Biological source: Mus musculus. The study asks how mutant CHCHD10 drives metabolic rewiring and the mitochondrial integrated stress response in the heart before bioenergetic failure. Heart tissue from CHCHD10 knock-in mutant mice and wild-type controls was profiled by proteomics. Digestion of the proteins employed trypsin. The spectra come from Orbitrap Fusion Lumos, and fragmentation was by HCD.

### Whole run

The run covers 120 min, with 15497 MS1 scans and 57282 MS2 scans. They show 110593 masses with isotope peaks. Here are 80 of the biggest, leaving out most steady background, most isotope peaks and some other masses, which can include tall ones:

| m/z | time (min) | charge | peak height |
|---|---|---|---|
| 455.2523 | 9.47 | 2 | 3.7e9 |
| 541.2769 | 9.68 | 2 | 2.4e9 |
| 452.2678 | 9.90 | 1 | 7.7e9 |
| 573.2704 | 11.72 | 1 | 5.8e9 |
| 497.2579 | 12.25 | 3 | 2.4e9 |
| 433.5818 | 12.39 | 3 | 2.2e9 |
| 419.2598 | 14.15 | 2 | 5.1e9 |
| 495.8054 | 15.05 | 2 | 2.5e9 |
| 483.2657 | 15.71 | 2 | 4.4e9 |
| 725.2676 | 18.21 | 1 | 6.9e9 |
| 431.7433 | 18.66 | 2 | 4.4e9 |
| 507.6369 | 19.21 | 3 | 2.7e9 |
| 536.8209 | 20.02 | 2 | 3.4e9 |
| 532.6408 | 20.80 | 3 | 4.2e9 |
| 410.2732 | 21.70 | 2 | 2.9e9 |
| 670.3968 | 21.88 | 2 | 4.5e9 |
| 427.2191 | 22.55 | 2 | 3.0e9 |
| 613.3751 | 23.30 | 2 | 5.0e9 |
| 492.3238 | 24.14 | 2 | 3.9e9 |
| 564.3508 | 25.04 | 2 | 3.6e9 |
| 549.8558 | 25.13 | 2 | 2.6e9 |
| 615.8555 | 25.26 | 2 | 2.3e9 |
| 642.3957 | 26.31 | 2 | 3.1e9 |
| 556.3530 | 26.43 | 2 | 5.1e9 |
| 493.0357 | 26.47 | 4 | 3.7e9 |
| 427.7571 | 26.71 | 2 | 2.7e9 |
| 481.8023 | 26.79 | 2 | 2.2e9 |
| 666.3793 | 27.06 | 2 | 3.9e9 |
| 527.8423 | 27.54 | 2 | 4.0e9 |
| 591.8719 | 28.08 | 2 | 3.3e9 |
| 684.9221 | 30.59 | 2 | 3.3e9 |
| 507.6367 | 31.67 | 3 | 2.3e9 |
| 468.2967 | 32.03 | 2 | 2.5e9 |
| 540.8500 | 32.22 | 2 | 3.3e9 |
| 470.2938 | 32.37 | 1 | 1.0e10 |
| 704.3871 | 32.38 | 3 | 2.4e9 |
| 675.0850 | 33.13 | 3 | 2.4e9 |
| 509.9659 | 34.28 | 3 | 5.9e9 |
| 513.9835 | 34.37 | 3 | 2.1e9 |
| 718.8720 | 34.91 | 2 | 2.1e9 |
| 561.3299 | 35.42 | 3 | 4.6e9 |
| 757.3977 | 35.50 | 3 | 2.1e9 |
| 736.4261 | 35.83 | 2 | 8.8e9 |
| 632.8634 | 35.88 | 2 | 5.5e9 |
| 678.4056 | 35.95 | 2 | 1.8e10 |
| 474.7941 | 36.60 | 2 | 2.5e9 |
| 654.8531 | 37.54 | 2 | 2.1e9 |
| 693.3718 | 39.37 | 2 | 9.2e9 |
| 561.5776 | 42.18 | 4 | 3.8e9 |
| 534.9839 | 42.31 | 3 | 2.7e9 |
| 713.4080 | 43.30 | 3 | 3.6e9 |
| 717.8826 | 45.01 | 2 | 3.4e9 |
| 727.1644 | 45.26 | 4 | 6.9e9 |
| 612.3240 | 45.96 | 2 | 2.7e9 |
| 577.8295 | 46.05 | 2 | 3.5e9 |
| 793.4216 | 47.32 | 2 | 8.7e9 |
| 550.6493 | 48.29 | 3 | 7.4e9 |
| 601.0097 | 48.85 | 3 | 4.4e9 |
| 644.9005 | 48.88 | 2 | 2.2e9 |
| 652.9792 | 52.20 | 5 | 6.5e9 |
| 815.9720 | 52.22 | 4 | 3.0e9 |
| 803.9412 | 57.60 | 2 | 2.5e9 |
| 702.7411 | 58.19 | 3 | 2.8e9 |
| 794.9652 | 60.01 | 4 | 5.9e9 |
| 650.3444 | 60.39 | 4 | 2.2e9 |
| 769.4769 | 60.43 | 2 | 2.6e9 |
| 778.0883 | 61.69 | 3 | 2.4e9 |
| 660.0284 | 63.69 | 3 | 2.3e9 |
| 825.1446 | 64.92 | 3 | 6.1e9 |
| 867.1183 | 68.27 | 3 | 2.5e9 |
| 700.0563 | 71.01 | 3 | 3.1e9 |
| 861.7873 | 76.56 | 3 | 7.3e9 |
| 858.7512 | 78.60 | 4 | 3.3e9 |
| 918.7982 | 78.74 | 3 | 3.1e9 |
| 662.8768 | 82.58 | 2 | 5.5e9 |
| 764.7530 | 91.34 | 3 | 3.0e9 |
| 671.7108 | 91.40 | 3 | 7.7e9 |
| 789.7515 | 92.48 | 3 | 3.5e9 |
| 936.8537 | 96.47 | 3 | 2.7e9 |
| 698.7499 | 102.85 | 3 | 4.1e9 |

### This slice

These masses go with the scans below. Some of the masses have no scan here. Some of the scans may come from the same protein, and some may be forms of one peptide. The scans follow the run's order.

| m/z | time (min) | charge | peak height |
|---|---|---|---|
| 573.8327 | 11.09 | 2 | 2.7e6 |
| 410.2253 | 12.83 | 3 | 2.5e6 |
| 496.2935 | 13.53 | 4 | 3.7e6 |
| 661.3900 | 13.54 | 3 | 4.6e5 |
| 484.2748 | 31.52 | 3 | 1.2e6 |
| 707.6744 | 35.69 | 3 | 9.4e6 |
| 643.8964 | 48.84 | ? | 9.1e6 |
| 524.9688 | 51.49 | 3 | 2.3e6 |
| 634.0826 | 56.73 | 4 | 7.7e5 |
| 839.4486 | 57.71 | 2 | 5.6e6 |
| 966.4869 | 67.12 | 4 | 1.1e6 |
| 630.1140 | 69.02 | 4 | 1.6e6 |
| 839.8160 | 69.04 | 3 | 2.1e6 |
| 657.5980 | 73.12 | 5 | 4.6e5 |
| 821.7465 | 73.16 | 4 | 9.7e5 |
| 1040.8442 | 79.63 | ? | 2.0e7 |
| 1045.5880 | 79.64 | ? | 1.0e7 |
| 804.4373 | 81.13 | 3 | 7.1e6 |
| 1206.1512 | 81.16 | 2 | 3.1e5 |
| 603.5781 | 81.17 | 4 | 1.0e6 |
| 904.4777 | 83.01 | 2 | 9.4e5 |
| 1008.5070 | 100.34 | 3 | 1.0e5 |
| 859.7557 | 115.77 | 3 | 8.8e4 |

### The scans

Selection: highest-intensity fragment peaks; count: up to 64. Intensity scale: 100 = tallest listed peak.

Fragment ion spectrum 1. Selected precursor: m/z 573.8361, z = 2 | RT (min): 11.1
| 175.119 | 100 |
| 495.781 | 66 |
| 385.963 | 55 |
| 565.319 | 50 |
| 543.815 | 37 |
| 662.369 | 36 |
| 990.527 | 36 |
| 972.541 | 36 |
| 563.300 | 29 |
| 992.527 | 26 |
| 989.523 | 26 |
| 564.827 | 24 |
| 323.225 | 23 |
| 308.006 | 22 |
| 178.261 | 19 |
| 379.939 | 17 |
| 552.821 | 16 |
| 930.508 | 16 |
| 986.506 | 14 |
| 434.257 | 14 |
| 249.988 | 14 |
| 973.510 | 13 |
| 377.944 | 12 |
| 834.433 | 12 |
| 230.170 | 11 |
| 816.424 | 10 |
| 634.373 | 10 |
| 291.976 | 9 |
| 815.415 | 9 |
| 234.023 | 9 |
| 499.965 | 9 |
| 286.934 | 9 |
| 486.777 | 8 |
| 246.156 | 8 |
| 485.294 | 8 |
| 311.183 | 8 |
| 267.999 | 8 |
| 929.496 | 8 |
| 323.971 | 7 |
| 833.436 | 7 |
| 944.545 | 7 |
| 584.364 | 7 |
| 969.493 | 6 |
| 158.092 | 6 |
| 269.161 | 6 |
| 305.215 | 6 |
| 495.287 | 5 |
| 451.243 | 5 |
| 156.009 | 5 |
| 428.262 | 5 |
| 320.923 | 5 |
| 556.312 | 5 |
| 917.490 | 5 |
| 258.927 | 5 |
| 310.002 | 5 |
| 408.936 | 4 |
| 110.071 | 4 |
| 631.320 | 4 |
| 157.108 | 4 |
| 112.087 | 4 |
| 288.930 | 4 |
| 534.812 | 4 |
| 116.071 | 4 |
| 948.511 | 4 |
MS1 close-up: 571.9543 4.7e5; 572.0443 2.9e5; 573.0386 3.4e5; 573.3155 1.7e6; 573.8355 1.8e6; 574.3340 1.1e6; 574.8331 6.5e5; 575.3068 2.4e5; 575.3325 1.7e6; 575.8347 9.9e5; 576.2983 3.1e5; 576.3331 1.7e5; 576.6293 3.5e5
Best candidate: [TMTpro]-EEVPGRR (confidence 80%)
Source protein: V-type proton ATPase subunit B, brain isoform (Atp6v1b2, P62814) (or a close relative), if the peptide is right
Peak assignments:
* 175.119 = y(1)
* 485.294 = y(4)
* 584.364 = y(5)
* 434.257 = b(1)
* 563.300 = b(2)
* 662.369 = b(3)
* 972.541 = b(6)
* 486.777 = b(6)²⁺
* 157.108 = y(1)-H2O
* 158.092 = y(1)-NH3
* 634.373 = a(3)
* 944.545 = a(6)
* 564.827 = precursor-H2O²⁺
* 565.319 = precursor-NH3²⁺
* 311.183 = internal PGR
* 112.087 = imm R-NH3
* 305.215 = intact tag

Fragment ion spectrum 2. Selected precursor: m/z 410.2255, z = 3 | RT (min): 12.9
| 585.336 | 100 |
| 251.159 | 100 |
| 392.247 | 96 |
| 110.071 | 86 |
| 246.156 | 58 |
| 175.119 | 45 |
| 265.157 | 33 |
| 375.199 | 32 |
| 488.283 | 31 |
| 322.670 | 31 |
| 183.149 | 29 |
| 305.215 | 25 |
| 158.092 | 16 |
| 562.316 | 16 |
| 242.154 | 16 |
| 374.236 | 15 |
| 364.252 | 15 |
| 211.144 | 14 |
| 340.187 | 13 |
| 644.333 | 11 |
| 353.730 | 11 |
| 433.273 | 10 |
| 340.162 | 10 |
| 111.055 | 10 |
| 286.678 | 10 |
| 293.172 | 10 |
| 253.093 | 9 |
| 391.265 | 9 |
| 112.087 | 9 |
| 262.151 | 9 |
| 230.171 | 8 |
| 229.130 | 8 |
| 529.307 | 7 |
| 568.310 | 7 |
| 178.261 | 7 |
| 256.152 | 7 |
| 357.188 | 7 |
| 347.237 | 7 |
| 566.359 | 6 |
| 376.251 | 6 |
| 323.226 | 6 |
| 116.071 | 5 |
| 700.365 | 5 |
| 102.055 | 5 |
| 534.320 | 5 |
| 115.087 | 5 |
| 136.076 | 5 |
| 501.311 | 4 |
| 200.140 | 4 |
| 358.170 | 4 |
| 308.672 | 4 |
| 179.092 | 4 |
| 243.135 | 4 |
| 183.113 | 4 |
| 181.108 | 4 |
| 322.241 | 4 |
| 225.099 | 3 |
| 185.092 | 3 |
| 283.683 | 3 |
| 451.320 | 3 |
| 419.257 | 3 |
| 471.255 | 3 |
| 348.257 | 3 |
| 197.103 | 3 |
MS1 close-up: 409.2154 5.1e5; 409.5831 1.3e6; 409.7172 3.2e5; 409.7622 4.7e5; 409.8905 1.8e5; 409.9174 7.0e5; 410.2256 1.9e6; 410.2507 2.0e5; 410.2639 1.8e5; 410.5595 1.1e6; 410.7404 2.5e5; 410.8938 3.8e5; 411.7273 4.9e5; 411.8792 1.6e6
Best candidate: [TMTpro]-SHDPIEAR (confidence 99%)
Source protein: Ankyrin-2 (Ank2, Q8C8R3)
Peak assignments:
* 175.119 = y(1)
* 246.156 = y(2)
* 375.199 = y(3)
* 488.283 = y(4)
* 585.336 = y(5)
* 293.172 = y(5)²⁺
* 700.365 = y(6)
* 392.247 = b(1)
* 529.307 = b(2)
* 265.157 = b(2)²⁺
* 644.333 = b(3)
* 322.670 = b(3)²⁺
* 158.092 = y(1)-NH3
* 229.130 = y(2)-NH3
* 357.188 = y(3)-H2O
* 358.170 = y(3)-NH3
* 471.255 = y(4)-NH3
* 568.310 = y(5)-NH3
* 256.152 = b(2)-H2O²⁺
* 364.252 = a(1)
* 501.311 = a(2)
* 183.149 = internal PI-CO
* 211.144 = internal PI
* 225.099 = internal HD-CO
* 243.135 = internal IE
* 253.093 = internal HD
* 340.187 = internal PIE
* 102.055 = imm E
* 110.071 = imm H
* 112.087 = imm R-NH3
* 305.215 = intact tag

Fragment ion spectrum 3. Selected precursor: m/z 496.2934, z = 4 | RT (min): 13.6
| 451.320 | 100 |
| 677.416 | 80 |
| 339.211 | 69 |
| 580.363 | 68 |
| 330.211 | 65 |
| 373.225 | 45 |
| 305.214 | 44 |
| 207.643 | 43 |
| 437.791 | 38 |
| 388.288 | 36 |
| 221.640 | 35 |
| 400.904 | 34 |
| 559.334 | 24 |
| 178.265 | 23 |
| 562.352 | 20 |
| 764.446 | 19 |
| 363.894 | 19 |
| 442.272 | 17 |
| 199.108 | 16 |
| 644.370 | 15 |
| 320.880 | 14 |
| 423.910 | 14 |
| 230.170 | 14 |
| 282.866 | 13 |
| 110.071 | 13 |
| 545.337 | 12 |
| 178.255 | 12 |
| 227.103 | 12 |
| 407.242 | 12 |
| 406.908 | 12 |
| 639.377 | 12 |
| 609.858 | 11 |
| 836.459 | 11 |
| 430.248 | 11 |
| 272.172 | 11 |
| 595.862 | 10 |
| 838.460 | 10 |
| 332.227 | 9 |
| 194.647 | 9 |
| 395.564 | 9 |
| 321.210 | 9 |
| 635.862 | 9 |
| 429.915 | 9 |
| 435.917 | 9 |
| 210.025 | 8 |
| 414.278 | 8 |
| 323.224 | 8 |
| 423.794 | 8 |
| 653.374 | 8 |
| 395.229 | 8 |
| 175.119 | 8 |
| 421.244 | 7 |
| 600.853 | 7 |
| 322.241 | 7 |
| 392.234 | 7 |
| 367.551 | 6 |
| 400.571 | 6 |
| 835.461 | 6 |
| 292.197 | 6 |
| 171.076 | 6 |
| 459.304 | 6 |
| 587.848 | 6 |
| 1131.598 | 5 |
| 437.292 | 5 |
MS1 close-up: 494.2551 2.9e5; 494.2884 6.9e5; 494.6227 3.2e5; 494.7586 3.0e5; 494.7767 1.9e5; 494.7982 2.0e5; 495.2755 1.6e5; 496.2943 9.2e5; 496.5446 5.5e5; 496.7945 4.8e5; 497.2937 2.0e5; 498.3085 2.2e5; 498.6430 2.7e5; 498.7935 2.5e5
Best candidate: [TMTpro]-HK[TMTpro]NETSPEK[TMTpro] (confidence 99%)
Source protein: Complex III assembly factor LYRM7 (Lyrm7, Q9DA03)
Peak assignments:
* 451.320 = y(1)
* 580.363 = y(2)
* 677.416 = y(3)
* 339.211 = y(3)²⁺
* 764.446 = y(4)
* 442.272 = b(1)
* 221.640 = b(1)²⁺
* 437.791 = b(2)²⁺
* 292.197 = b(2)³⁺
* 330.211 = b(3)³⁺
* 559.334 = b(4)²⁺
* 373.225 = b(4)³⁺
* 609.858 = b(5)²⁺
* 406.908 = b(5)³⁺
* 653.374 = b(6)²⁺
* 435.917 = b(6)³⁺
* 562.352 = y(2)-H2O
* 600.853 = b(5)-H2O²⁺
* 644.370 = b(6)-H2O²⁺
* 414.278 = a(1)
* 199.108 = internal PE-CO
* 227.103 = internal PE
* 110.071 = imm H
* 305.214 = intact tag
* 407.242 = b(5)³⁺+i

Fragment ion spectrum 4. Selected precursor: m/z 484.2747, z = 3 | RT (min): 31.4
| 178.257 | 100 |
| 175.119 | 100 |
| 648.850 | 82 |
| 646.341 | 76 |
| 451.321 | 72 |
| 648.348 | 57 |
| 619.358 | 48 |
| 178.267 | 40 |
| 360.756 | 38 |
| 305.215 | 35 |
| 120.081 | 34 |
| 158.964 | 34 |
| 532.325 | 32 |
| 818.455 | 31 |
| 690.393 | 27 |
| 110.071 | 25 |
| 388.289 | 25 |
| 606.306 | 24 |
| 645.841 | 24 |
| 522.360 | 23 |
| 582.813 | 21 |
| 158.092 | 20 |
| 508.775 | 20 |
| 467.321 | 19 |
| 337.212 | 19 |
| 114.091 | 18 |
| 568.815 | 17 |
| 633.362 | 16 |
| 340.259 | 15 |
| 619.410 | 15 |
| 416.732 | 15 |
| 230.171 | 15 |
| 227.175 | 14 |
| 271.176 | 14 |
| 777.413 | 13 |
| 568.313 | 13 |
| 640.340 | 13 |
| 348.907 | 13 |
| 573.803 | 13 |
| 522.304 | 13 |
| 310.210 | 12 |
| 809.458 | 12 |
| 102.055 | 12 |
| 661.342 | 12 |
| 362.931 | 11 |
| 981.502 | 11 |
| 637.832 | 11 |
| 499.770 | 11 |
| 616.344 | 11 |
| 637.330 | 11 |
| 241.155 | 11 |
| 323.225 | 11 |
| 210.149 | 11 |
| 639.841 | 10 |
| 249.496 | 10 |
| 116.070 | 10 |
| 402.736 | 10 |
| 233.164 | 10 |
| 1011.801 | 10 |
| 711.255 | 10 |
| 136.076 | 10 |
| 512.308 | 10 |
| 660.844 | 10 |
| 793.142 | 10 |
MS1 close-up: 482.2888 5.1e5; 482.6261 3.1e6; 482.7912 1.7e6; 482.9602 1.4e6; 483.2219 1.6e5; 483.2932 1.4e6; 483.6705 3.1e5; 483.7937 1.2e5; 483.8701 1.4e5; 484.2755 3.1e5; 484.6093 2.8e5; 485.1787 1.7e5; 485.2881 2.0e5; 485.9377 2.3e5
Best candidate: [TMTpro]-GRDQAPSFLR (confidence 99%)
Source protein: Obscurin, cytoskeletal calmodulin and titin-interacting RhoGEF (Obscn, F6TJX7)
Peak assignments:
* 175.119 = y(1)
* 522.304 = y(4)
* 619.358 = y(5)
* 690.393 = y(6)
* 818.455 = y(7)
* 633.362 = b(3)
* 416.732 = b(5)²⁺
* 508.775 = b(7)²⁺
* 158.092 = y(1)-NH3
* 271.176 = y(2)-NH3
* 616.344 = b(3)-NH3
* 499.770 = b(7)-H2O²⁺
* 573.803 = b(8)-NH3²⁺
* 120.081 = imm F
* 305.215 = intact tag

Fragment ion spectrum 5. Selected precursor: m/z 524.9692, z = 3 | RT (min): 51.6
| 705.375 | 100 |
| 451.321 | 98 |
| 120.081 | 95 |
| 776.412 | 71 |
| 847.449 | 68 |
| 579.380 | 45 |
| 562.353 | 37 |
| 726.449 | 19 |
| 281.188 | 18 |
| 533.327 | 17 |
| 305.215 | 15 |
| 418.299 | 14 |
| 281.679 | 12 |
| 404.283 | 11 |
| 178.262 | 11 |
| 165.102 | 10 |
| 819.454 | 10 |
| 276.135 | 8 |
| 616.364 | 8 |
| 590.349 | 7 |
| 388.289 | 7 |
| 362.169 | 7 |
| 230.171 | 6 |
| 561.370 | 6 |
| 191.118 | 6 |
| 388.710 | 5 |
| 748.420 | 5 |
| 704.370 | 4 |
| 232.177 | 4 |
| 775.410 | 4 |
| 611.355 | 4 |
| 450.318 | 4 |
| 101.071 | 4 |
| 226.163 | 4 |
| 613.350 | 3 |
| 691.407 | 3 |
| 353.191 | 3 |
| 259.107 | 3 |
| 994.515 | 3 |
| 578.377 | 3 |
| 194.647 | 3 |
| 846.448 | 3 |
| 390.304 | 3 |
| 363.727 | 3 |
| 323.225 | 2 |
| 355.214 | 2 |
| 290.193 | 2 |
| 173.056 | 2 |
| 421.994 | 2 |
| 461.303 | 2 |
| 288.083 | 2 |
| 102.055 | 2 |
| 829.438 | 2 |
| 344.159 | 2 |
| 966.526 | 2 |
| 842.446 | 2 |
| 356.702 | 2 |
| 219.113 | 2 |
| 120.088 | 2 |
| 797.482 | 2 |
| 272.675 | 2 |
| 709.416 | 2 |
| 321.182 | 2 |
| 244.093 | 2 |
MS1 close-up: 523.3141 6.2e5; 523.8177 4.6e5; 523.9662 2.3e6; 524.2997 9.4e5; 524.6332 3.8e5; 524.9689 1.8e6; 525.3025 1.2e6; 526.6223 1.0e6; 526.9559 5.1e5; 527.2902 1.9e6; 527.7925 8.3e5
Best candidate: [TMTpro]-LDGDAAFQK[TMTpro] (confidence 99%)
Source protein: Ankyrin-2 (Ank2, Q8C8R3)
Peak assignments:
* 451.321 = y(1)
* 226.163 = y(1)²⁺
* 579.380 = y(2)
* 290.193 = y(2)²⁺
* 726.449 = y(3)
* 363.727 = y(3)²⁺
* 797.482 = y(4)
* 418.299 = b(1)
* 533.327 = b(2)
* 590.349 = b(3)
* 705.375 = b(4)
* 776.412 = b(5)
* 847.449 = b(6)
* 994.515 = b(7)
* 561.370 = y(2)-H2O
* 281.679 = y(2)-NH3²⁺
* 709.416 = y(3)-NH3
* 355.214 = y(3)-NH3²⁺
* 966.526 = y(6)-NH3
* 829.438 = b(6)-H2O
* 390.304 = a(1)
* 562.353 = a(3)
* 748.420 = a(5)
* 819.454 = a(6)
* 173.056 = internal DG
* 191.118 = internal AF-CO
* 219.113 = internal AF
* 244.093 = internal GDA
* 276.135 = internal FQ
* 288.083 = internal DGD
* 101.071 = imm Q
* 120.081 = imm F
* 305.215 = intact tag

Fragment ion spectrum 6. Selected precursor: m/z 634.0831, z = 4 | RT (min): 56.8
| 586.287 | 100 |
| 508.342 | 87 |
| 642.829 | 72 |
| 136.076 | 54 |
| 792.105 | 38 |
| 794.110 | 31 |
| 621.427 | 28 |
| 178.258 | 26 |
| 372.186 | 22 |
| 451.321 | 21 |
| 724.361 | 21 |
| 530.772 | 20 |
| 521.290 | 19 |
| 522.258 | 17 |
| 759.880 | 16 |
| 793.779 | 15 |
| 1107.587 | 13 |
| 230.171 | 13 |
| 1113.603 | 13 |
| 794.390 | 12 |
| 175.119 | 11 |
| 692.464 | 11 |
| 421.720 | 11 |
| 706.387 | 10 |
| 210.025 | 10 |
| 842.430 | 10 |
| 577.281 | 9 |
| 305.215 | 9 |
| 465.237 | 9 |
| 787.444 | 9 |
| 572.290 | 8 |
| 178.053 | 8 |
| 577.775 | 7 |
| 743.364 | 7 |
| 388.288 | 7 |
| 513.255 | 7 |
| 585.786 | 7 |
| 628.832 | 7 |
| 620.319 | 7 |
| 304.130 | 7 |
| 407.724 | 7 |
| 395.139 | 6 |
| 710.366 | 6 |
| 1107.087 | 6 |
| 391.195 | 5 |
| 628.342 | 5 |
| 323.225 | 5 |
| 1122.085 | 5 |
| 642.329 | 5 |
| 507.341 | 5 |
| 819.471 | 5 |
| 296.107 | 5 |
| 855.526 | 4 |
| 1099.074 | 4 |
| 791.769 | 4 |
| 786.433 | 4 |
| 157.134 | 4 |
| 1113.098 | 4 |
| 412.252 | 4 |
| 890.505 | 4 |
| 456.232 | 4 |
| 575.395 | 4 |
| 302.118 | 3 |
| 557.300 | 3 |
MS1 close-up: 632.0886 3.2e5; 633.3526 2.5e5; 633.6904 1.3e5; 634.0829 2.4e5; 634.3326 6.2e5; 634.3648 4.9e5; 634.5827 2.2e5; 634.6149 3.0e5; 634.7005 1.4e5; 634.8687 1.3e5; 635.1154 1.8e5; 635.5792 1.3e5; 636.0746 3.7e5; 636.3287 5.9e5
Best candidate: [TMTpro]-DHADVSNQLYAC[Carbamidomethyl]YAIGK[TMTpro] (confidence 99%)
Source protein: V-type proton ATPase subunit B, brain isoform (Atp6v1b2, P62814)
Peak assignments:
* 451.321 = y(1)
* 508.342 = y(2)
* 621.427 = y(3)
* 692.464 = y(4)
* 855.526 = y(5)
* 557.300 = b(2)
* 628.342 = b(3)
* 743.364 = b(4)
* 372.186 = b(4)²⁺
* 842.430 = b(5)
* 421.720 = b(5)²⁺
* 465.237 = b(6)²⁺
* 522.258 = b(7)²⁺
* 586.287 = b(8)²⁺
* 642.829 = b(9)²⁺
* 724.361 = b(10)²⁺
* 759.880 = b(11)²⁺
* 456.232 = b(6)-H2O²⁺
* 513.255 = b(7)-H2O²⁺
* 577.281 = b(8)-H2O²⁺
* 577.775 = b(8)-NH3²⁺
* 395.139 = internal YAC[Carbamidomethyl]
* 136.076 = imm Y
* 305.215 = intact tag

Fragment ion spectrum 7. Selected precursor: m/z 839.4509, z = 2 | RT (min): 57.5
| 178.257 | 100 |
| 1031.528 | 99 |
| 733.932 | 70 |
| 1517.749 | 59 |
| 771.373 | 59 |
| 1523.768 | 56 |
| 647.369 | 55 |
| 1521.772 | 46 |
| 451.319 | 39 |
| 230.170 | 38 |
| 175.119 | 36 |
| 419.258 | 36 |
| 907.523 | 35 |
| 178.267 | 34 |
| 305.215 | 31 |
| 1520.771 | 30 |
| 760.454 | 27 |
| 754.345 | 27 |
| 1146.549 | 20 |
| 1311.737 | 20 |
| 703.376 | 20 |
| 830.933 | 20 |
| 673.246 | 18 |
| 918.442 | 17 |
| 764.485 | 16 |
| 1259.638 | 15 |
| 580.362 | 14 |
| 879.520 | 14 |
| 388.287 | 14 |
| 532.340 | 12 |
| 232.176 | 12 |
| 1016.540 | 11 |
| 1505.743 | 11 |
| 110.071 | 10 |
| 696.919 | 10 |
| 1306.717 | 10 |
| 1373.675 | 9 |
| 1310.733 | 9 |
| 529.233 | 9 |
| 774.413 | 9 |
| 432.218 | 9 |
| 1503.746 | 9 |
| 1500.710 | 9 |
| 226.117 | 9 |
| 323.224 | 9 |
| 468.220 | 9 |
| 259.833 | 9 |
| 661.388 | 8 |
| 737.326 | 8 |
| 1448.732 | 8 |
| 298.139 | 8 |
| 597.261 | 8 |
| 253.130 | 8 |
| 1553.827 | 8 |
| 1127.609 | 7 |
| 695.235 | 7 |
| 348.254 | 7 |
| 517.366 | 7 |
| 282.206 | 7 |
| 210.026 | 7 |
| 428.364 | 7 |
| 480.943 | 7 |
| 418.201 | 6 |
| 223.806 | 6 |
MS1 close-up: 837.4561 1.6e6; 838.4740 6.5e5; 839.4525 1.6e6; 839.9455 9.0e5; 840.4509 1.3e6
Best candidate: [TMTpro]-NIDLFPQNQER (confidence 99%)
Source protein: Solute carrier family 12 member 7 (Slc12a7, Q9WVL3)
Peak assignments:
* 175.119 = y(1)
* 432.218 = y(3)
* 771.373 = y(6)
* 918.442 = y(7)
* 1031.528 = y(8)
* 1146.549 = y(9)
* 1259.638 = y(10)
* 419.258 = b(1)
* 532.340 = b(2)
* 647.369 = b(3)
* 760.454 = b(4)
* 907.523 = b(5)
* 529.233 = y(4)-NH3
* 754.345 = y(6)-NH3
* 879.520 = a(5)
* 830.933 = precursor-NH3²⁺
* 468.220 = internal PQNQ
* 597.261 = internal PQNQE
* 305.215 = intact tag

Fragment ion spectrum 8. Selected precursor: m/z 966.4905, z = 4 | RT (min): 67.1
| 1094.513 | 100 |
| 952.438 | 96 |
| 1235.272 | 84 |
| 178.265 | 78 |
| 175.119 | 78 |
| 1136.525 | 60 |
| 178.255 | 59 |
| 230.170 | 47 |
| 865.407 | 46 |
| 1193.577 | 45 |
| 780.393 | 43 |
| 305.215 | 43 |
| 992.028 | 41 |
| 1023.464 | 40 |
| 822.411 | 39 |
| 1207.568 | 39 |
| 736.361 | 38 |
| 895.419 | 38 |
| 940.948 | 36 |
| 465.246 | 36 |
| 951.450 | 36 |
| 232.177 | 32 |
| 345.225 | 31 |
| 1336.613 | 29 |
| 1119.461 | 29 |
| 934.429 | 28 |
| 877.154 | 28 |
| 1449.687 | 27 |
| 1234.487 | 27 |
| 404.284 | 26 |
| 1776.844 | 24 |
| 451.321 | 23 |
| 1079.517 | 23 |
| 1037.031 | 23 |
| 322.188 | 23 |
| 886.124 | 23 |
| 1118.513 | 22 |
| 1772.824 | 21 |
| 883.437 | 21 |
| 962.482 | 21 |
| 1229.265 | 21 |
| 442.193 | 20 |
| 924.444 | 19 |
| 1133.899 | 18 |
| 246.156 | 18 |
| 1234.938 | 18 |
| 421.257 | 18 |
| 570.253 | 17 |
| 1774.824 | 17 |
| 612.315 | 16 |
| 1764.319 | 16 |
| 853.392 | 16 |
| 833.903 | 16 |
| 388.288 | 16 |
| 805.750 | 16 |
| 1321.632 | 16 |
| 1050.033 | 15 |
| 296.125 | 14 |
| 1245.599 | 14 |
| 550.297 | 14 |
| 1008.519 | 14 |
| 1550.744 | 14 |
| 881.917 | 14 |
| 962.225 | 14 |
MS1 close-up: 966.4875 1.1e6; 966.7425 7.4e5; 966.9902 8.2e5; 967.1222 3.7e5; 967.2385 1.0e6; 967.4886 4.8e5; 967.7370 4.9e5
Best candidate: [TMTpro]-C[Carbamidomethyl]FC[Carbamidomethyl]MTDDK[TMTpro]VDK[TMTpro]TLEQQENFSEVAR (confidence 99%)
Source protein: Ankyrin-2 (Ank2, Q8C8R3)
Peak assignments:
* 175.119 = y(1)
* 246.156 = y(2)
* 345.225 = y(3)
* 822.411 = y(7)
* 951.450 = y(8)
* 1079.517 = y(9)
* 1207.568 = y(10)
* 1336.613 = y(11)
* 1449.687 = y(12)
* 1550.744 = y(13)
* 992.028 = y(14)²⁺
* 877.154 = y(17)³⁺
* 465.246 = b(1)
* 612.315 = b(2)
* 1119.461 = b(6)
* 1234.487 = b(7)
* 833.903 = b(8)²⁺
* 883.437 = b(9)²⁺
* 940.948 = b(10)²⁺
* 886.124 = b(14)³⁺
* 934.429 = y(8)-NH3
* 962.225 = precursor-NH3⁴⁺
* 305.215 = intact tag
* 962.482 = precursor-NH3⁴⁺+i
Likely also present: [TMTpro]-VGC[Carbamidomethyl]DESPSPSEQQVAQDTEEVFR (3+), giving y(2) 322.188, y(3) 421.257, y(4) 550.297, b(4) 736.361, y(6) 780.393, b(5) 865.407, y(7) 895.419, b(6) 952.438, y(9) 1094.513, b(8) 1136.525, y(10) 1193.577, y(11) 1321.632

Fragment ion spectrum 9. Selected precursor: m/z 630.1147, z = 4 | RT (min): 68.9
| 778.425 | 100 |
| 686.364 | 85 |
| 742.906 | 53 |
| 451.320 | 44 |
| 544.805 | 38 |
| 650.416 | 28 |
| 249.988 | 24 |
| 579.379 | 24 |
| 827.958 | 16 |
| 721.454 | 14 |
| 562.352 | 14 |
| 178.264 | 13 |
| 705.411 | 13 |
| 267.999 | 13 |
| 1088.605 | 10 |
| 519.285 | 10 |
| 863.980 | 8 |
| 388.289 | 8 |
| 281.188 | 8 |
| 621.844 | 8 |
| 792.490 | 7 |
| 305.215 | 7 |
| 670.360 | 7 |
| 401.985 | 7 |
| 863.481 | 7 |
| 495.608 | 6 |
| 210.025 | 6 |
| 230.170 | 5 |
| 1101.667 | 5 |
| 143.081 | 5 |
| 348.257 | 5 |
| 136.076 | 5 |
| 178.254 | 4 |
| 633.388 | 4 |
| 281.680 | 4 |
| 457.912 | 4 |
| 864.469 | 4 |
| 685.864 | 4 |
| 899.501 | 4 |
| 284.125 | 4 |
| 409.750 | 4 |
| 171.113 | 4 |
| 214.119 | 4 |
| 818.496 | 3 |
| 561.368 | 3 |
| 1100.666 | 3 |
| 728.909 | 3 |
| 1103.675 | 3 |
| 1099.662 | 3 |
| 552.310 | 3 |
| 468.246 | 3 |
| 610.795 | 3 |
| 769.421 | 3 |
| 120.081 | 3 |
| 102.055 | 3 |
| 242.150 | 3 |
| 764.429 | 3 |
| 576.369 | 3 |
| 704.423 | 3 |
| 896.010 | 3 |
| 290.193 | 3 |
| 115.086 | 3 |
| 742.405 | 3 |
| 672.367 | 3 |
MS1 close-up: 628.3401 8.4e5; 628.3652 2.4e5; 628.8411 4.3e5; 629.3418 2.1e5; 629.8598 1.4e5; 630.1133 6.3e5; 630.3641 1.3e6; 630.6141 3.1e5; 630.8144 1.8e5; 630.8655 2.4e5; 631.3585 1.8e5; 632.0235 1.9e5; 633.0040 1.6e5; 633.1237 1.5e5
Best candidate: [TMTpro]-LRDGNLDPGELAVAAAAQK[TMTpro] (confidence 99%)
Source protein: Valine--tRNA ligase, mitochondrial (Vars2, Q3U2A8)
Peak assignments:
* 451.320 = y(1)
* 579.379 = y(2)
* 290.193 = y(2)²⁺
* 650.416 = y(3)
* 721.454 = y(4)
* 792.490 = y(5)
* 1088.605 = b(7)
* 544.805 = b(7)²⁺
* 621.844 = b(9)²⁺
* 686.364 = b(10)²⁺
* 742.906 = b(11)²⁺
* 778.425 = b(12)²⁺
* 827.958 = b(13)²⁺
* 863.481 = b(14)²⁺
* 561.368 = y(2)-H2O
* 562.352 = y(2)-NH3
* 281.680 = y(2)-NH3²⁺
* 633.388 = y(3)-NH3
* 704.423 = y(4)-NH3
* 764.429 = y(13)-NH3²⁺
* 769.421 = b(12)-H2O²⁺
* 115.086 = internal AA-CO
* 143.081 = internal AA
* 171.113 = internal AV
* 214.119 = internal AAA
* 242.150 = internal AVA
* 284.125 = internal PGE
* 468.246 = internal PGELA
* 102.055 = imm E
* 305.215 = intact tag
* 863.980 = b(14)²⁺+i

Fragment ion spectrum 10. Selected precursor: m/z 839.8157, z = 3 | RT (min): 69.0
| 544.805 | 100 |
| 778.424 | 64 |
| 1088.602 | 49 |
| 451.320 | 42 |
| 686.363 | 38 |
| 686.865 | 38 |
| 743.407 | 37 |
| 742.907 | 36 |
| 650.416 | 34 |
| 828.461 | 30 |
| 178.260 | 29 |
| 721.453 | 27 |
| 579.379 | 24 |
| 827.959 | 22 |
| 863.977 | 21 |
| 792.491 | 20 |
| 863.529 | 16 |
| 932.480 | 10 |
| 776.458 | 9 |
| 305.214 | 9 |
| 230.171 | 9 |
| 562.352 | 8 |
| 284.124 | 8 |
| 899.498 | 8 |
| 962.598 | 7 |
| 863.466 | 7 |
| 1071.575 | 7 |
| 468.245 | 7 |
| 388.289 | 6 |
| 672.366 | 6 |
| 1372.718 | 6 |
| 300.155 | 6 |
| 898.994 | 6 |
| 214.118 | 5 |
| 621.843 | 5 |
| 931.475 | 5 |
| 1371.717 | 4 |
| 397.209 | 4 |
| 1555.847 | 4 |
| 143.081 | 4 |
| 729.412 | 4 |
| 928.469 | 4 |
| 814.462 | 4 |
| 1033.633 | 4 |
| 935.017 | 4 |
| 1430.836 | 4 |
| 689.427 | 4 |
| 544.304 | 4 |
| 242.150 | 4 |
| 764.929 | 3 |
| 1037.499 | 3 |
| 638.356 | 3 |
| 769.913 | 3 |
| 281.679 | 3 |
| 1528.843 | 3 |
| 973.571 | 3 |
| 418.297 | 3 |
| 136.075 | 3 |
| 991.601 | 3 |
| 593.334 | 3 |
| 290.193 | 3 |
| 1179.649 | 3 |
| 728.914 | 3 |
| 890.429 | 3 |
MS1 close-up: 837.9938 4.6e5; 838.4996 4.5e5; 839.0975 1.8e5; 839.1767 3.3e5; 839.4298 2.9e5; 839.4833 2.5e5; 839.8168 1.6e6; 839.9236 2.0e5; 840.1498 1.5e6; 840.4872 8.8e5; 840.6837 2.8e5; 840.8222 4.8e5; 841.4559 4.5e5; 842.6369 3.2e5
The same neutral mass as scan 9, in a different charge state and at about the same time. Recurring here: that scan's b(12)²⁺, b(13)²⁺, y(1), y(2), y(2)²⁺, y(3), y(4) and y(5).
Best candidate: [TMTpro]-LRDGNLDPGELAVAAAAQK[TMTpro] (confidence 99%)
Source protein: Valine--tRNA ligase, mitochondrial (Vars2, Q3U2A8)
Peak assignments:
* 451.320 = y(1)
* 579.379 = y(2)
* 290.193 = y(2)²⁺
* 650.416 = y(3)
* 721.453 = y(4)
* 792.491 = y(5)
* 863.529 = y(6)
* 962.598 = y(7)
* 1033.633 = y(8)
* 418.297 = b(1)
* 689.427 = b(3)
* 973.571 = b(6)
* 1088.602 = b(7)
* 544.805 = b(7)²⁺
* 593.334 = b(8)²⁺
* 621.843 = b(9)²⁺
* 1371.717 = b(10)
* 686.363 = b(10)²⁺
* 742.907 = b(11)²⁺
* 1555.847 = b(12)
* 778.424 = b(12)²⁺
* 827.959 = b(13)²⁺
* 898.994 = b(15)²⁺
* 562.352 = y(2)-NH3
* 281.679 = y(2)-NH3²⁺
* 1071.575 = b(7)-NH3
* 769.913 = b(12)-NH3²⁺
* 143.081 = internal AA
* 214.118 = internal AAA
* 242.150 = internal AVA
* 284.124 = internal PGE
* 300.155 = internal GEL
* 397.209 = internal PGEL
* 468.245 = internal PGELA
* 305.214 = intact tag
* 686.865 = b(10)²⁺+i
* 743.407 = b(11)²⁺+i
* 828.461 = b(13)²⁺+i
* 899.498 = b(15)²⁺+i
* 1372.718 = b(10)+i

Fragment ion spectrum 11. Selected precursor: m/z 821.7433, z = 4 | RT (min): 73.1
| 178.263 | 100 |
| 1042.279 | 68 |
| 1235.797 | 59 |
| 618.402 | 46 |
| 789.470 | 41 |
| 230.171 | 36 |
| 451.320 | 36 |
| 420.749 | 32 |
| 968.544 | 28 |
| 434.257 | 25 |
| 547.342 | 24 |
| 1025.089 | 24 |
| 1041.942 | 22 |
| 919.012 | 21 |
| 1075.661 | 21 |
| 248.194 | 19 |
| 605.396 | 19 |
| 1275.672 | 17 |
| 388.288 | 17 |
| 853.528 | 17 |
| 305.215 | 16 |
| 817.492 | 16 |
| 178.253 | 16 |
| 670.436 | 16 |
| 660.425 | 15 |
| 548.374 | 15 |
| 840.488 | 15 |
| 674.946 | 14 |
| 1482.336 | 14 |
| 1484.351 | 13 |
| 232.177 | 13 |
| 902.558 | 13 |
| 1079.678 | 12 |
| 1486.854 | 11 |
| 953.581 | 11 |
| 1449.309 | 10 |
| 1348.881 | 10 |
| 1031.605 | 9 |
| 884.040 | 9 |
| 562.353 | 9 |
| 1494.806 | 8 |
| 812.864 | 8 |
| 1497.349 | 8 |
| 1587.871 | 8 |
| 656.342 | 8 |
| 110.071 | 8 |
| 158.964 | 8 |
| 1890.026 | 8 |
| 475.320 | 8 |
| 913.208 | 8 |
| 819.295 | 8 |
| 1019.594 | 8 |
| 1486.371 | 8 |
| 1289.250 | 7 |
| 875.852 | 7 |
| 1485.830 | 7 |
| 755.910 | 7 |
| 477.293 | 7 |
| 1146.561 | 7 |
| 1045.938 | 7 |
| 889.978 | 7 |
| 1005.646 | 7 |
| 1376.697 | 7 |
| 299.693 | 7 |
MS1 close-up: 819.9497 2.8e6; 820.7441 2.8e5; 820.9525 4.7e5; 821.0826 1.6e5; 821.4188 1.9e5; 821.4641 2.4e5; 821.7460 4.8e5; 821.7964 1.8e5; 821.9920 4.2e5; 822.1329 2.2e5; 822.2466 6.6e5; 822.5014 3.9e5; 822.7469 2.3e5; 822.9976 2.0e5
Best candidate: [TMTpro]-EILELEEDEK[TMTpro]VIPTK[TMTpro]GPK[TMTpro] (confidence 99%)
Source protein: Protein prune homolog 2 (Prune2, Q52KR3)
Peak assignments:
* 451.320 = y(1)
* 548.374 = y(2)
* 605.396 = y(3)
* 1235.797 = y(6)
* 618.402 = y(6)²⁺
* 1348.881 = y(7)
* 674.946 = y(7)²⁺
* 670.436 = y(10)³⁺
* 913.208 = y(16)³⁺
* 434.257 = b(1)
* 547.342 = b(2)
* 660.425 = b(3)
* 789.470 = b(4)
* 902.558 = b(5)
* 1031.605 = b(6)
* 1275.672 = b(8)
* 919.012 = b(10)²⁺
* 968.544 = b(11)²⁺
* 1025.089 = b(12)²⁺
* 817.492 = precursor-NH3⁴⁺
* 562.353 = internal EK[TMTpro]
* 305.215 = intact tag

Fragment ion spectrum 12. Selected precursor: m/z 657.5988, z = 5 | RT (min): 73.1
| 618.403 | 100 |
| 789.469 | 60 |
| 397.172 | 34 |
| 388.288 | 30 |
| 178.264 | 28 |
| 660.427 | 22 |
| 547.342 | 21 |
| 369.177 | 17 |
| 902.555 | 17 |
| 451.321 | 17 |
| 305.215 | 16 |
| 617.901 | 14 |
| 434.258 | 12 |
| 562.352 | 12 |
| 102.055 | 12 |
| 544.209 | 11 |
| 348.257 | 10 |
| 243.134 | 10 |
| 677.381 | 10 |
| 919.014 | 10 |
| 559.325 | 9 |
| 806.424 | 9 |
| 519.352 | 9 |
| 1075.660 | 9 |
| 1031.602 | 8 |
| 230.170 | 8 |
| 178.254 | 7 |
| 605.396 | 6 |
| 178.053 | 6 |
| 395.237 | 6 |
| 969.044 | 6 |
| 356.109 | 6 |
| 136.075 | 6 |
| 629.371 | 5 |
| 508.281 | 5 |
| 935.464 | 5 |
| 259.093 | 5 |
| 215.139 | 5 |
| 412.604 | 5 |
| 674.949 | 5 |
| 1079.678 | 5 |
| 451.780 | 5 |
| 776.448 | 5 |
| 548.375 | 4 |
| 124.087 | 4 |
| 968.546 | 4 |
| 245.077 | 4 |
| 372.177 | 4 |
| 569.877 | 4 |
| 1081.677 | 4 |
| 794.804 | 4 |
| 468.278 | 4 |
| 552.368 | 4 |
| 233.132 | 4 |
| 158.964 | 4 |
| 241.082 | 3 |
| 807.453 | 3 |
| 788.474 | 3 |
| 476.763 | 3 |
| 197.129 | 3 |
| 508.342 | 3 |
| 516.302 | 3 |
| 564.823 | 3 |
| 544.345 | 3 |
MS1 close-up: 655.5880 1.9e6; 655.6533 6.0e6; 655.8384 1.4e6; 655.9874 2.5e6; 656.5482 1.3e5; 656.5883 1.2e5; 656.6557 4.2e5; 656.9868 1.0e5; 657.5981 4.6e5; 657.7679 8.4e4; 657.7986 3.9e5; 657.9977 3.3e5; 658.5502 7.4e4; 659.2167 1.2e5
The same neutral mass as scan 11, at another charge and at about the same time. Recurring here: scan 11's b(6), b(10)²⁺, b(11)²⁺, y(1), y(2), y(3), y(6)²⁺ and y(7)²⁺.
Best candidate: [TMTpro]-EILELEEDEK[TMTpro]VIPTK[TMTpro]GPK[TMTpro] (confidence 99%)
Source protein: Protein prune homolog 2 (Prune2, Q52KR3)
Peak assignments:
* 451.321 = y(1)
* 548.375 = y(2)
* 605.396 = y(3)
* 519.352 = y(4)²⁺
* 569.877 = y(5)²⁺
* 618.403 = y(6)²⁺
* 412.604 = y(6)³⁺
* 674.949 = y(7)²⁺
* 794.804 = y(13)³⁺
* 434.258 = b(1)
* 547.342 = b(2)
* 660.427 = b(3)
* 789.469 = b(4)
* 902.555 = b(5)
* 1031.602 = b(6)
* 919.014 = b(10)²⁺
* 968.546 = b(11)²⁺
* 215.139 = internal LE-CO
* 241.082 = internal EE-H2O
* 243.134 = internal LE
* 245.077 = internal ED
* 259.093 = internal EE
* 372.177 = internal ELE
* 544.345 = internal EK[TMTpro]-H2O
* 562.352 = internal EK[TMTpro]
* 677.381 = internal DEK[TMTpro]
* 776.448 = internal DEK[TMTpro]V
* 806.424 = internal EDEK[TMTpro]
* 102.055 = imm E
* 305.215 = intact tag
* 969.044 = b(11)²⁺+i

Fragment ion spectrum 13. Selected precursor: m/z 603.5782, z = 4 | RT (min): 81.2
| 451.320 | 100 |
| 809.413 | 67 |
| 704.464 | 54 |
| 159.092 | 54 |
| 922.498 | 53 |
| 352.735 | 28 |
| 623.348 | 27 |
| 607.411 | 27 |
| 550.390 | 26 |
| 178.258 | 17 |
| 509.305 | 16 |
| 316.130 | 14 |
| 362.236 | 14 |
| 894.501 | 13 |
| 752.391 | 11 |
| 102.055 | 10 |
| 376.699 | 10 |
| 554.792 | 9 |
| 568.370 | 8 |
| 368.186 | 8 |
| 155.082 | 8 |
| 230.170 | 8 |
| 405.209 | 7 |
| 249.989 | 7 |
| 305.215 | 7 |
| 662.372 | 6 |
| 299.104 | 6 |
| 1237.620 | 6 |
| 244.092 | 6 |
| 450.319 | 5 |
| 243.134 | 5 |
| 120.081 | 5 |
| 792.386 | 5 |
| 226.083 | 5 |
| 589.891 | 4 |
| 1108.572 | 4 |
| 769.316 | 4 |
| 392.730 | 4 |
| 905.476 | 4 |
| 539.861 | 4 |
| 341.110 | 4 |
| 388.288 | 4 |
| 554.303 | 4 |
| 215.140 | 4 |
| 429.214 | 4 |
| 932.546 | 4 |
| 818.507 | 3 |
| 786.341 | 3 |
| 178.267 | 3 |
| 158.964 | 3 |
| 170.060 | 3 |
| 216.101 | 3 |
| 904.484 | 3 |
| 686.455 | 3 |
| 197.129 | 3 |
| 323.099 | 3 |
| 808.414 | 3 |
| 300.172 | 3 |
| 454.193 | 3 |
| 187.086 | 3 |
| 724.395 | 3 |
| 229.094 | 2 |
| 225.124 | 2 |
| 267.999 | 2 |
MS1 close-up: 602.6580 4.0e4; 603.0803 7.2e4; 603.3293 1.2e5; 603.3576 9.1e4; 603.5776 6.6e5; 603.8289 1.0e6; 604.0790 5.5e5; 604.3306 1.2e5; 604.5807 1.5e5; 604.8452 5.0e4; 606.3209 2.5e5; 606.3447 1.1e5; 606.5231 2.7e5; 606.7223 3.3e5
Best candidate: [TMTpro]-GFNEGLWEIENNPGVK[TMTpro] (confidence 99%)
Source protein: Hepatoma-derived growth factor-related protein 3 (Hdgfl3, Q9JMG7)
Peak assignments:
* 451.320 = y(1)
* 550.390 = y(2)
* 607.411 = y(3)
* 704.464 = y(4)
* 352.735 = y(4)²⁺
* 818.507 = y(5)
* 932.546 = y(6)
* 362.236 = b(1)
* 509.305 = b(2)
* 623.348 = b(3)
* 752.391 = b(4)
* 809.413 = b(5)
* 922.498 = b(6)
* 1108.572 = b(7)
* 1237.620 = b(8)
* 686.455 = y(4)-H2O
* 792.386 = b(5)-NH3
* 904.484 = b(6)-H2O
* 905.476 = b(6)-NH3
* 724.395 = a(4)
* 894.501 = a(6)
* 155.082 = internal PG
* 215.140 = internal EI-CO
* 225.124 = internal EI-H2O
* 226.083 = internal NE-H2O
* 229.094 = internal NN
* 243.134 = internal EI
* 244.092 = internal NE
* 300.172 = internal LW
* 316.130 = internal WE
* 429.214 = internal LWE
* 102.055 = imm E
* 120.081 = imm F
* 159.092 = imm W
* 305.215 = intact tag

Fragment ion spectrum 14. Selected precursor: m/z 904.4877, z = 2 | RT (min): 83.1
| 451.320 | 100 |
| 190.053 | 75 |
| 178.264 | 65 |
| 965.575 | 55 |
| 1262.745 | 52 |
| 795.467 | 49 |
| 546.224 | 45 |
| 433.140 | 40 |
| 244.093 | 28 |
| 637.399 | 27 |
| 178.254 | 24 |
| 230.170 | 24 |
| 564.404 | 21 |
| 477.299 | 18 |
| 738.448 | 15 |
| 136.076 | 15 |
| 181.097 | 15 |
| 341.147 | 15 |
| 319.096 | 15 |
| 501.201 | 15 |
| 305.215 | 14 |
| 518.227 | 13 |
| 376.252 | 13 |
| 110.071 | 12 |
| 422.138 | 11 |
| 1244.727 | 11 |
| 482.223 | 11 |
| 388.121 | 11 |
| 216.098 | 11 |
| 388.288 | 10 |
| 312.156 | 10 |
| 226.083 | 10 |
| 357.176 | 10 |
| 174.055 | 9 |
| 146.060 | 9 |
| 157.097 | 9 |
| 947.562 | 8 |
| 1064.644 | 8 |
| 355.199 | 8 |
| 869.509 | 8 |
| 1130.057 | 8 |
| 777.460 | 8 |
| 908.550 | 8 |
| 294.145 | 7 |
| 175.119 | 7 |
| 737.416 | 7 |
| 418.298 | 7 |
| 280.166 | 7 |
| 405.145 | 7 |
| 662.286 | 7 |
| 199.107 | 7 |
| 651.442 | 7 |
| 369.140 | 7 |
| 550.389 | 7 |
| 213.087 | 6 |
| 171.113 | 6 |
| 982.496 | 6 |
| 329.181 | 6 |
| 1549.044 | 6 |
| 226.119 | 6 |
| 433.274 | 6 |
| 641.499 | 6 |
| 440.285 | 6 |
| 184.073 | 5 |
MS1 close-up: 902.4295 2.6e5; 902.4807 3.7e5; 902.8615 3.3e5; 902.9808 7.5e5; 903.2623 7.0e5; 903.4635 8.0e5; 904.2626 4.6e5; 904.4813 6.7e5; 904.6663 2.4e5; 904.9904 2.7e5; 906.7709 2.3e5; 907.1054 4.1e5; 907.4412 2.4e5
Best candidate: [Acetyl]-M[Oxidation]ENIPTVGLGTWK[TMTpro] (confidence 99%)
Source protein: 1,5-anhydro-D-fructose reductase (Akr1e2, Q9DCT1)
Peak assignments:
* 451.320 = y(1)
* 637.399 = y(2)
* 738.448 = y(3)
* 795.467 = y(4)
* 908.550 = y(5)
* 965.575 = y(6)
* 1064.644 = y(7)
* 1262.745 = y(9)
* 190.053 = b(1)
* 319.096 = b(2)
* 433.140 = b(3)
* 546.224 = b(4)
* 777.460 = y(4)-H2O
* 947.562 = y(6)-H2O
* 1244.727 = y(9)-H2O
* 369.140 = b(3)-CH4SO
* 482.223 = b(4)-CH4SO
* 405.145 = a(3)
* 518.227 = a(4)
* 157.097 = internal VG
* 171.113 = internal GL
* 181.097 = internal PT-H2O
* 199.107 = internal PT
* 216.098 = internal EN-CO
* 226.083 = internal EN-H2O
* 244.093 = internal EN
* 329.181 = internal GLGT
* 355.199 = internal PTVG
* 357.176 = internal ENI
* 305.215 = intact tag

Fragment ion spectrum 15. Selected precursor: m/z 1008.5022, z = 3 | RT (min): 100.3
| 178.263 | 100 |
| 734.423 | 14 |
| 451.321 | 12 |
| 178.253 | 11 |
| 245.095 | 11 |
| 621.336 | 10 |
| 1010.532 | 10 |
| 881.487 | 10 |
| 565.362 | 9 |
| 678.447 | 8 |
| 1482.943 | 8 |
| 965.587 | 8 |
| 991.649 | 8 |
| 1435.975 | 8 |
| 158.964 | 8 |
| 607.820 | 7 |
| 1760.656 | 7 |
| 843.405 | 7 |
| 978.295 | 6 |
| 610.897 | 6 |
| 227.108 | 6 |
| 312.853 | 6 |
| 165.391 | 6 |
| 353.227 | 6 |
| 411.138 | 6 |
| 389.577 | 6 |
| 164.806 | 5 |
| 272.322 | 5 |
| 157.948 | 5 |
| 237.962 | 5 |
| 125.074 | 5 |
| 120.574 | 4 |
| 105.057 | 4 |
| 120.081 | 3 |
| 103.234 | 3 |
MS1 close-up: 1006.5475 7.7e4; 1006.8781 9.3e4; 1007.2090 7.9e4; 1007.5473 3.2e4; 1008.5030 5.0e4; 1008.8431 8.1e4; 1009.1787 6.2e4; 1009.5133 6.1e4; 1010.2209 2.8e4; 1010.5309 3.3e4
Best candidate: [TMTpro]-NMALFEEEMDSNPM[Oxidation]VSSLLNK[TMTpro] (confidence 45%) / [TMTpro]-NMALFEEEM[Oxidation]DSNPMVSSLLNK[TMTpro] (confidence 45%)
The site of the modification is ambiguous.
Source protein: Solute carrier family 12 member 7 (Slc12a7, Q9WVL3)
Peak assignments, taking the likeliest candidate:
* 451.321 = y(1)
* 565.362 = y(2)
* 678.447 = y(3)
* 965.587 = y(6)
* 621.336 = b(3)
* 734.423 = b(4)
* 881.487 = b(5)
* 1010.532 = b(6)
* 120.081 = imm F

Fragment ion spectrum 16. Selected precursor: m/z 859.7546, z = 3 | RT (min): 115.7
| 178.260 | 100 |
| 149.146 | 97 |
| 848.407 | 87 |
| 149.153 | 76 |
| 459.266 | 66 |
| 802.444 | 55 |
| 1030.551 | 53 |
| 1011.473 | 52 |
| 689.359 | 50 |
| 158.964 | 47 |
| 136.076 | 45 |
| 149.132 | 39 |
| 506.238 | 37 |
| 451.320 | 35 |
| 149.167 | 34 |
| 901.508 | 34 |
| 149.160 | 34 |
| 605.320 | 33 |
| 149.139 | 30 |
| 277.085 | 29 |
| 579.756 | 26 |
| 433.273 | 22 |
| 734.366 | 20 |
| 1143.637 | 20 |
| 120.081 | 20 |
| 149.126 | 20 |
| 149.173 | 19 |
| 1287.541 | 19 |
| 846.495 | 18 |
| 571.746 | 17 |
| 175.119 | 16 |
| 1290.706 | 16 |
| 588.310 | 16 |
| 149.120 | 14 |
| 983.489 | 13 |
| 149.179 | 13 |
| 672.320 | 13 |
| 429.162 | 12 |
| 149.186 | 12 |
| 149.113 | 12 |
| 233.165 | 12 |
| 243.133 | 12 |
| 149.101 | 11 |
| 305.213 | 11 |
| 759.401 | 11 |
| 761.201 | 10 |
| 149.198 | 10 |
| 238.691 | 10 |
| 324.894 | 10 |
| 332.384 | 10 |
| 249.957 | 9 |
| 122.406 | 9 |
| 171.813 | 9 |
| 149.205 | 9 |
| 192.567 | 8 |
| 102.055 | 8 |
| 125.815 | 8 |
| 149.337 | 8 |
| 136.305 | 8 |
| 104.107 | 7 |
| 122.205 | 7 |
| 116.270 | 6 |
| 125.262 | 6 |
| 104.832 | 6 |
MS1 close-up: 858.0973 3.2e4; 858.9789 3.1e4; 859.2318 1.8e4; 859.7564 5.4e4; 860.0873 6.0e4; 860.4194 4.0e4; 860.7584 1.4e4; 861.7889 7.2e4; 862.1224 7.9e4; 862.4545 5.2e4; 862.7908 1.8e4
Best candidate: [TMTpro]-QGDENYM[Oxidation]EFLEVLTEGLNR (confidence 99%)
Source protein: Solute carrier family 12 member 7 (Slc12a7, Q9WVL3)
Peak assignments:
* 175.119 = y(1)
* 459.266 = y(4)
* 588.310 = y(5)
* 689.359 = y(6)
* 802.444 = y(7)
* 901.508 = y(8)
* 1030.551 = y(9)
* 1143.637 = y(10)
* 1290.706 = y(11)
* 433.273 = b(1)
* 605.320 = b(3)
* 734.366 = b(4)
* 848.407 = b(5)
* 1011.473 = b(6)
* 1287.541 = b(8)
* 243.133 = internal LE
* 277.085 = internal M[Oxidation]E
* 102.055 = imm E
* 120.081 = imm F
* 136.076 = imm Y
* 305.213 = intact tag

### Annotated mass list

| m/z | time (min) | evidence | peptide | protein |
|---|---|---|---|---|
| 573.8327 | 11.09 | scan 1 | [TMTpro]-EEVPGRR (uncertain) | Atp6v1b2 (or a close relative), if the peptide is right |
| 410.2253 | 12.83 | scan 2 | [TMTpro]-SHDPIEAR | Ank2 |
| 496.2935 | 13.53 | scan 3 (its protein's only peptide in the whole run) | [TMTpro]-HK[TMTpro]NETSPEK[TMTpro] | Lyrm7 (rests on one peptide) |
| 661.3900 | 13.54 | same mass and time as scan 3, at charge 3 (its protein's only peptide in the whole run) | [TMTpro]-HK[TMTpro]NETSPEK[TMTpro] | Lyrm7 (rests on one peptide) |
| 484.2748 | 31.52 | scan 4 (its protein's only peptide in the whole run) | [TMTpro]-GRDQAPSFLR | Obscn (rests on one peptide) |
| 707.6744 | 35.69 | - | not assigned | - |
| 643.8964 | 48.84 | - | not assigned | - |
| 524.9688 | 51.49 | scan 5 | [TMTpro]-LDGDAAFQK[TMTpro] | Ank2 |
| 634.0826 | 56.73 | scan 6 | [TMTpro]-DHADVSNQLYAC[Carbamidomethyl]YAIGK[TMTpro] | Atp6v1b2 |
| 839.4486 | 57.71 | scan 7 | [TMTpro]-NIDLFPQNQER | Slc12a7 |
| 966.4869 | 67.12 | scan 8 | [TMTpro]-C[Carbamidomethyl]FC[Carbamidomethyl]MTDDK[TMTpro]VDK[TMTpro]TLEQQENFSEVAR | Ank2 |
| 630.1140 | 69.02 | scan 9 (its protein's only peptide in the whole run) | [TMTpro]-LRDGNLDPGELAVAAAAQK[TMTpro] | Vars2 (rests on one peptide) |
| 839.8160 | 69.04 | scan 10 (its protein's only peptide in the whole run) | [TMTpro]-LRDGNLDPGELAVAAAAQK[TMTpro] | Vars2 (rests on one peptide) |
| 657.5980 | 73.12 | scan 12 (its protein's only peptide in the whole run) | [TMTpro]-EILELEEDEK[TMTpro]VIPTK[TMTpro]GPK[TMTpro] | Prune2 (rests on one peptide) |
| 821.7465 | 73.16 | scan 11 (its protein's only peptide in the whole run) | [TMTpro]-EILELEEDEK[TMTpro]VIPTK[TMTpro]GPK[TMTpro] | Prune2 (rests on one peptide) |
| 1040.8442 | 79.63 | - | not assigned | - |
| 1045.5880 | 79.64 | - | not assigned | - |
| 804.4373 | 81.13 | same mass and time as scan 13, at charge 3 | [TMTpro]-GFNEGLWEIENNPGVK[TMTpro] | Hdgfl3 |
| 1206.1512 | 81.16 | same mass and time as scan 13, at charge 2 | [TMTpro]-GFNEGLWEIENNPGVK[TMTpro] | Hdgfl3 |
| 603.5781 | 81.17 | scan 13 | [TMTpro]-GFNEGLWEIENNPGVK[TMTpro] | Hdgfl3 |
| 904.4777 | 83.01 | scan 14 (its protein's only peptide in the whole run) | [Acetyl]-M[Oxidation]ENIPTVGLGTWK[TMTpro] | Akr1e2 (rests on one peptide) |
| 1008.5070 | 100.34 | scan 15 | [TMTpro]-NMALFEEEMDSNPM[Oxidation]VSSLLNK[TMTpro] (site uncertain) | Slc12a7 |
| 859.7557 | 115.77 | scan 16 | [TMTpro]-QGDENYM[Oxidation]EFLEVLTEGLNR | Slc12a7 |

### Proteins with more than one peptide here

- Scans 2, 5 and 8: 3 peptides of Ankyrin-2 (Ank2, Q8C8R3). These scans cover residues 1303-1310, 1313-1336 and 3803-3811 of its 3898 residues.
- Scans 7, 15 and 16: 3 peptides of Solute carrier family 12 member 7 (Slc12a7, Q9WVL3). These scans cover residues 68-88, 830-840 and 1049-1067 of its 1083 residues.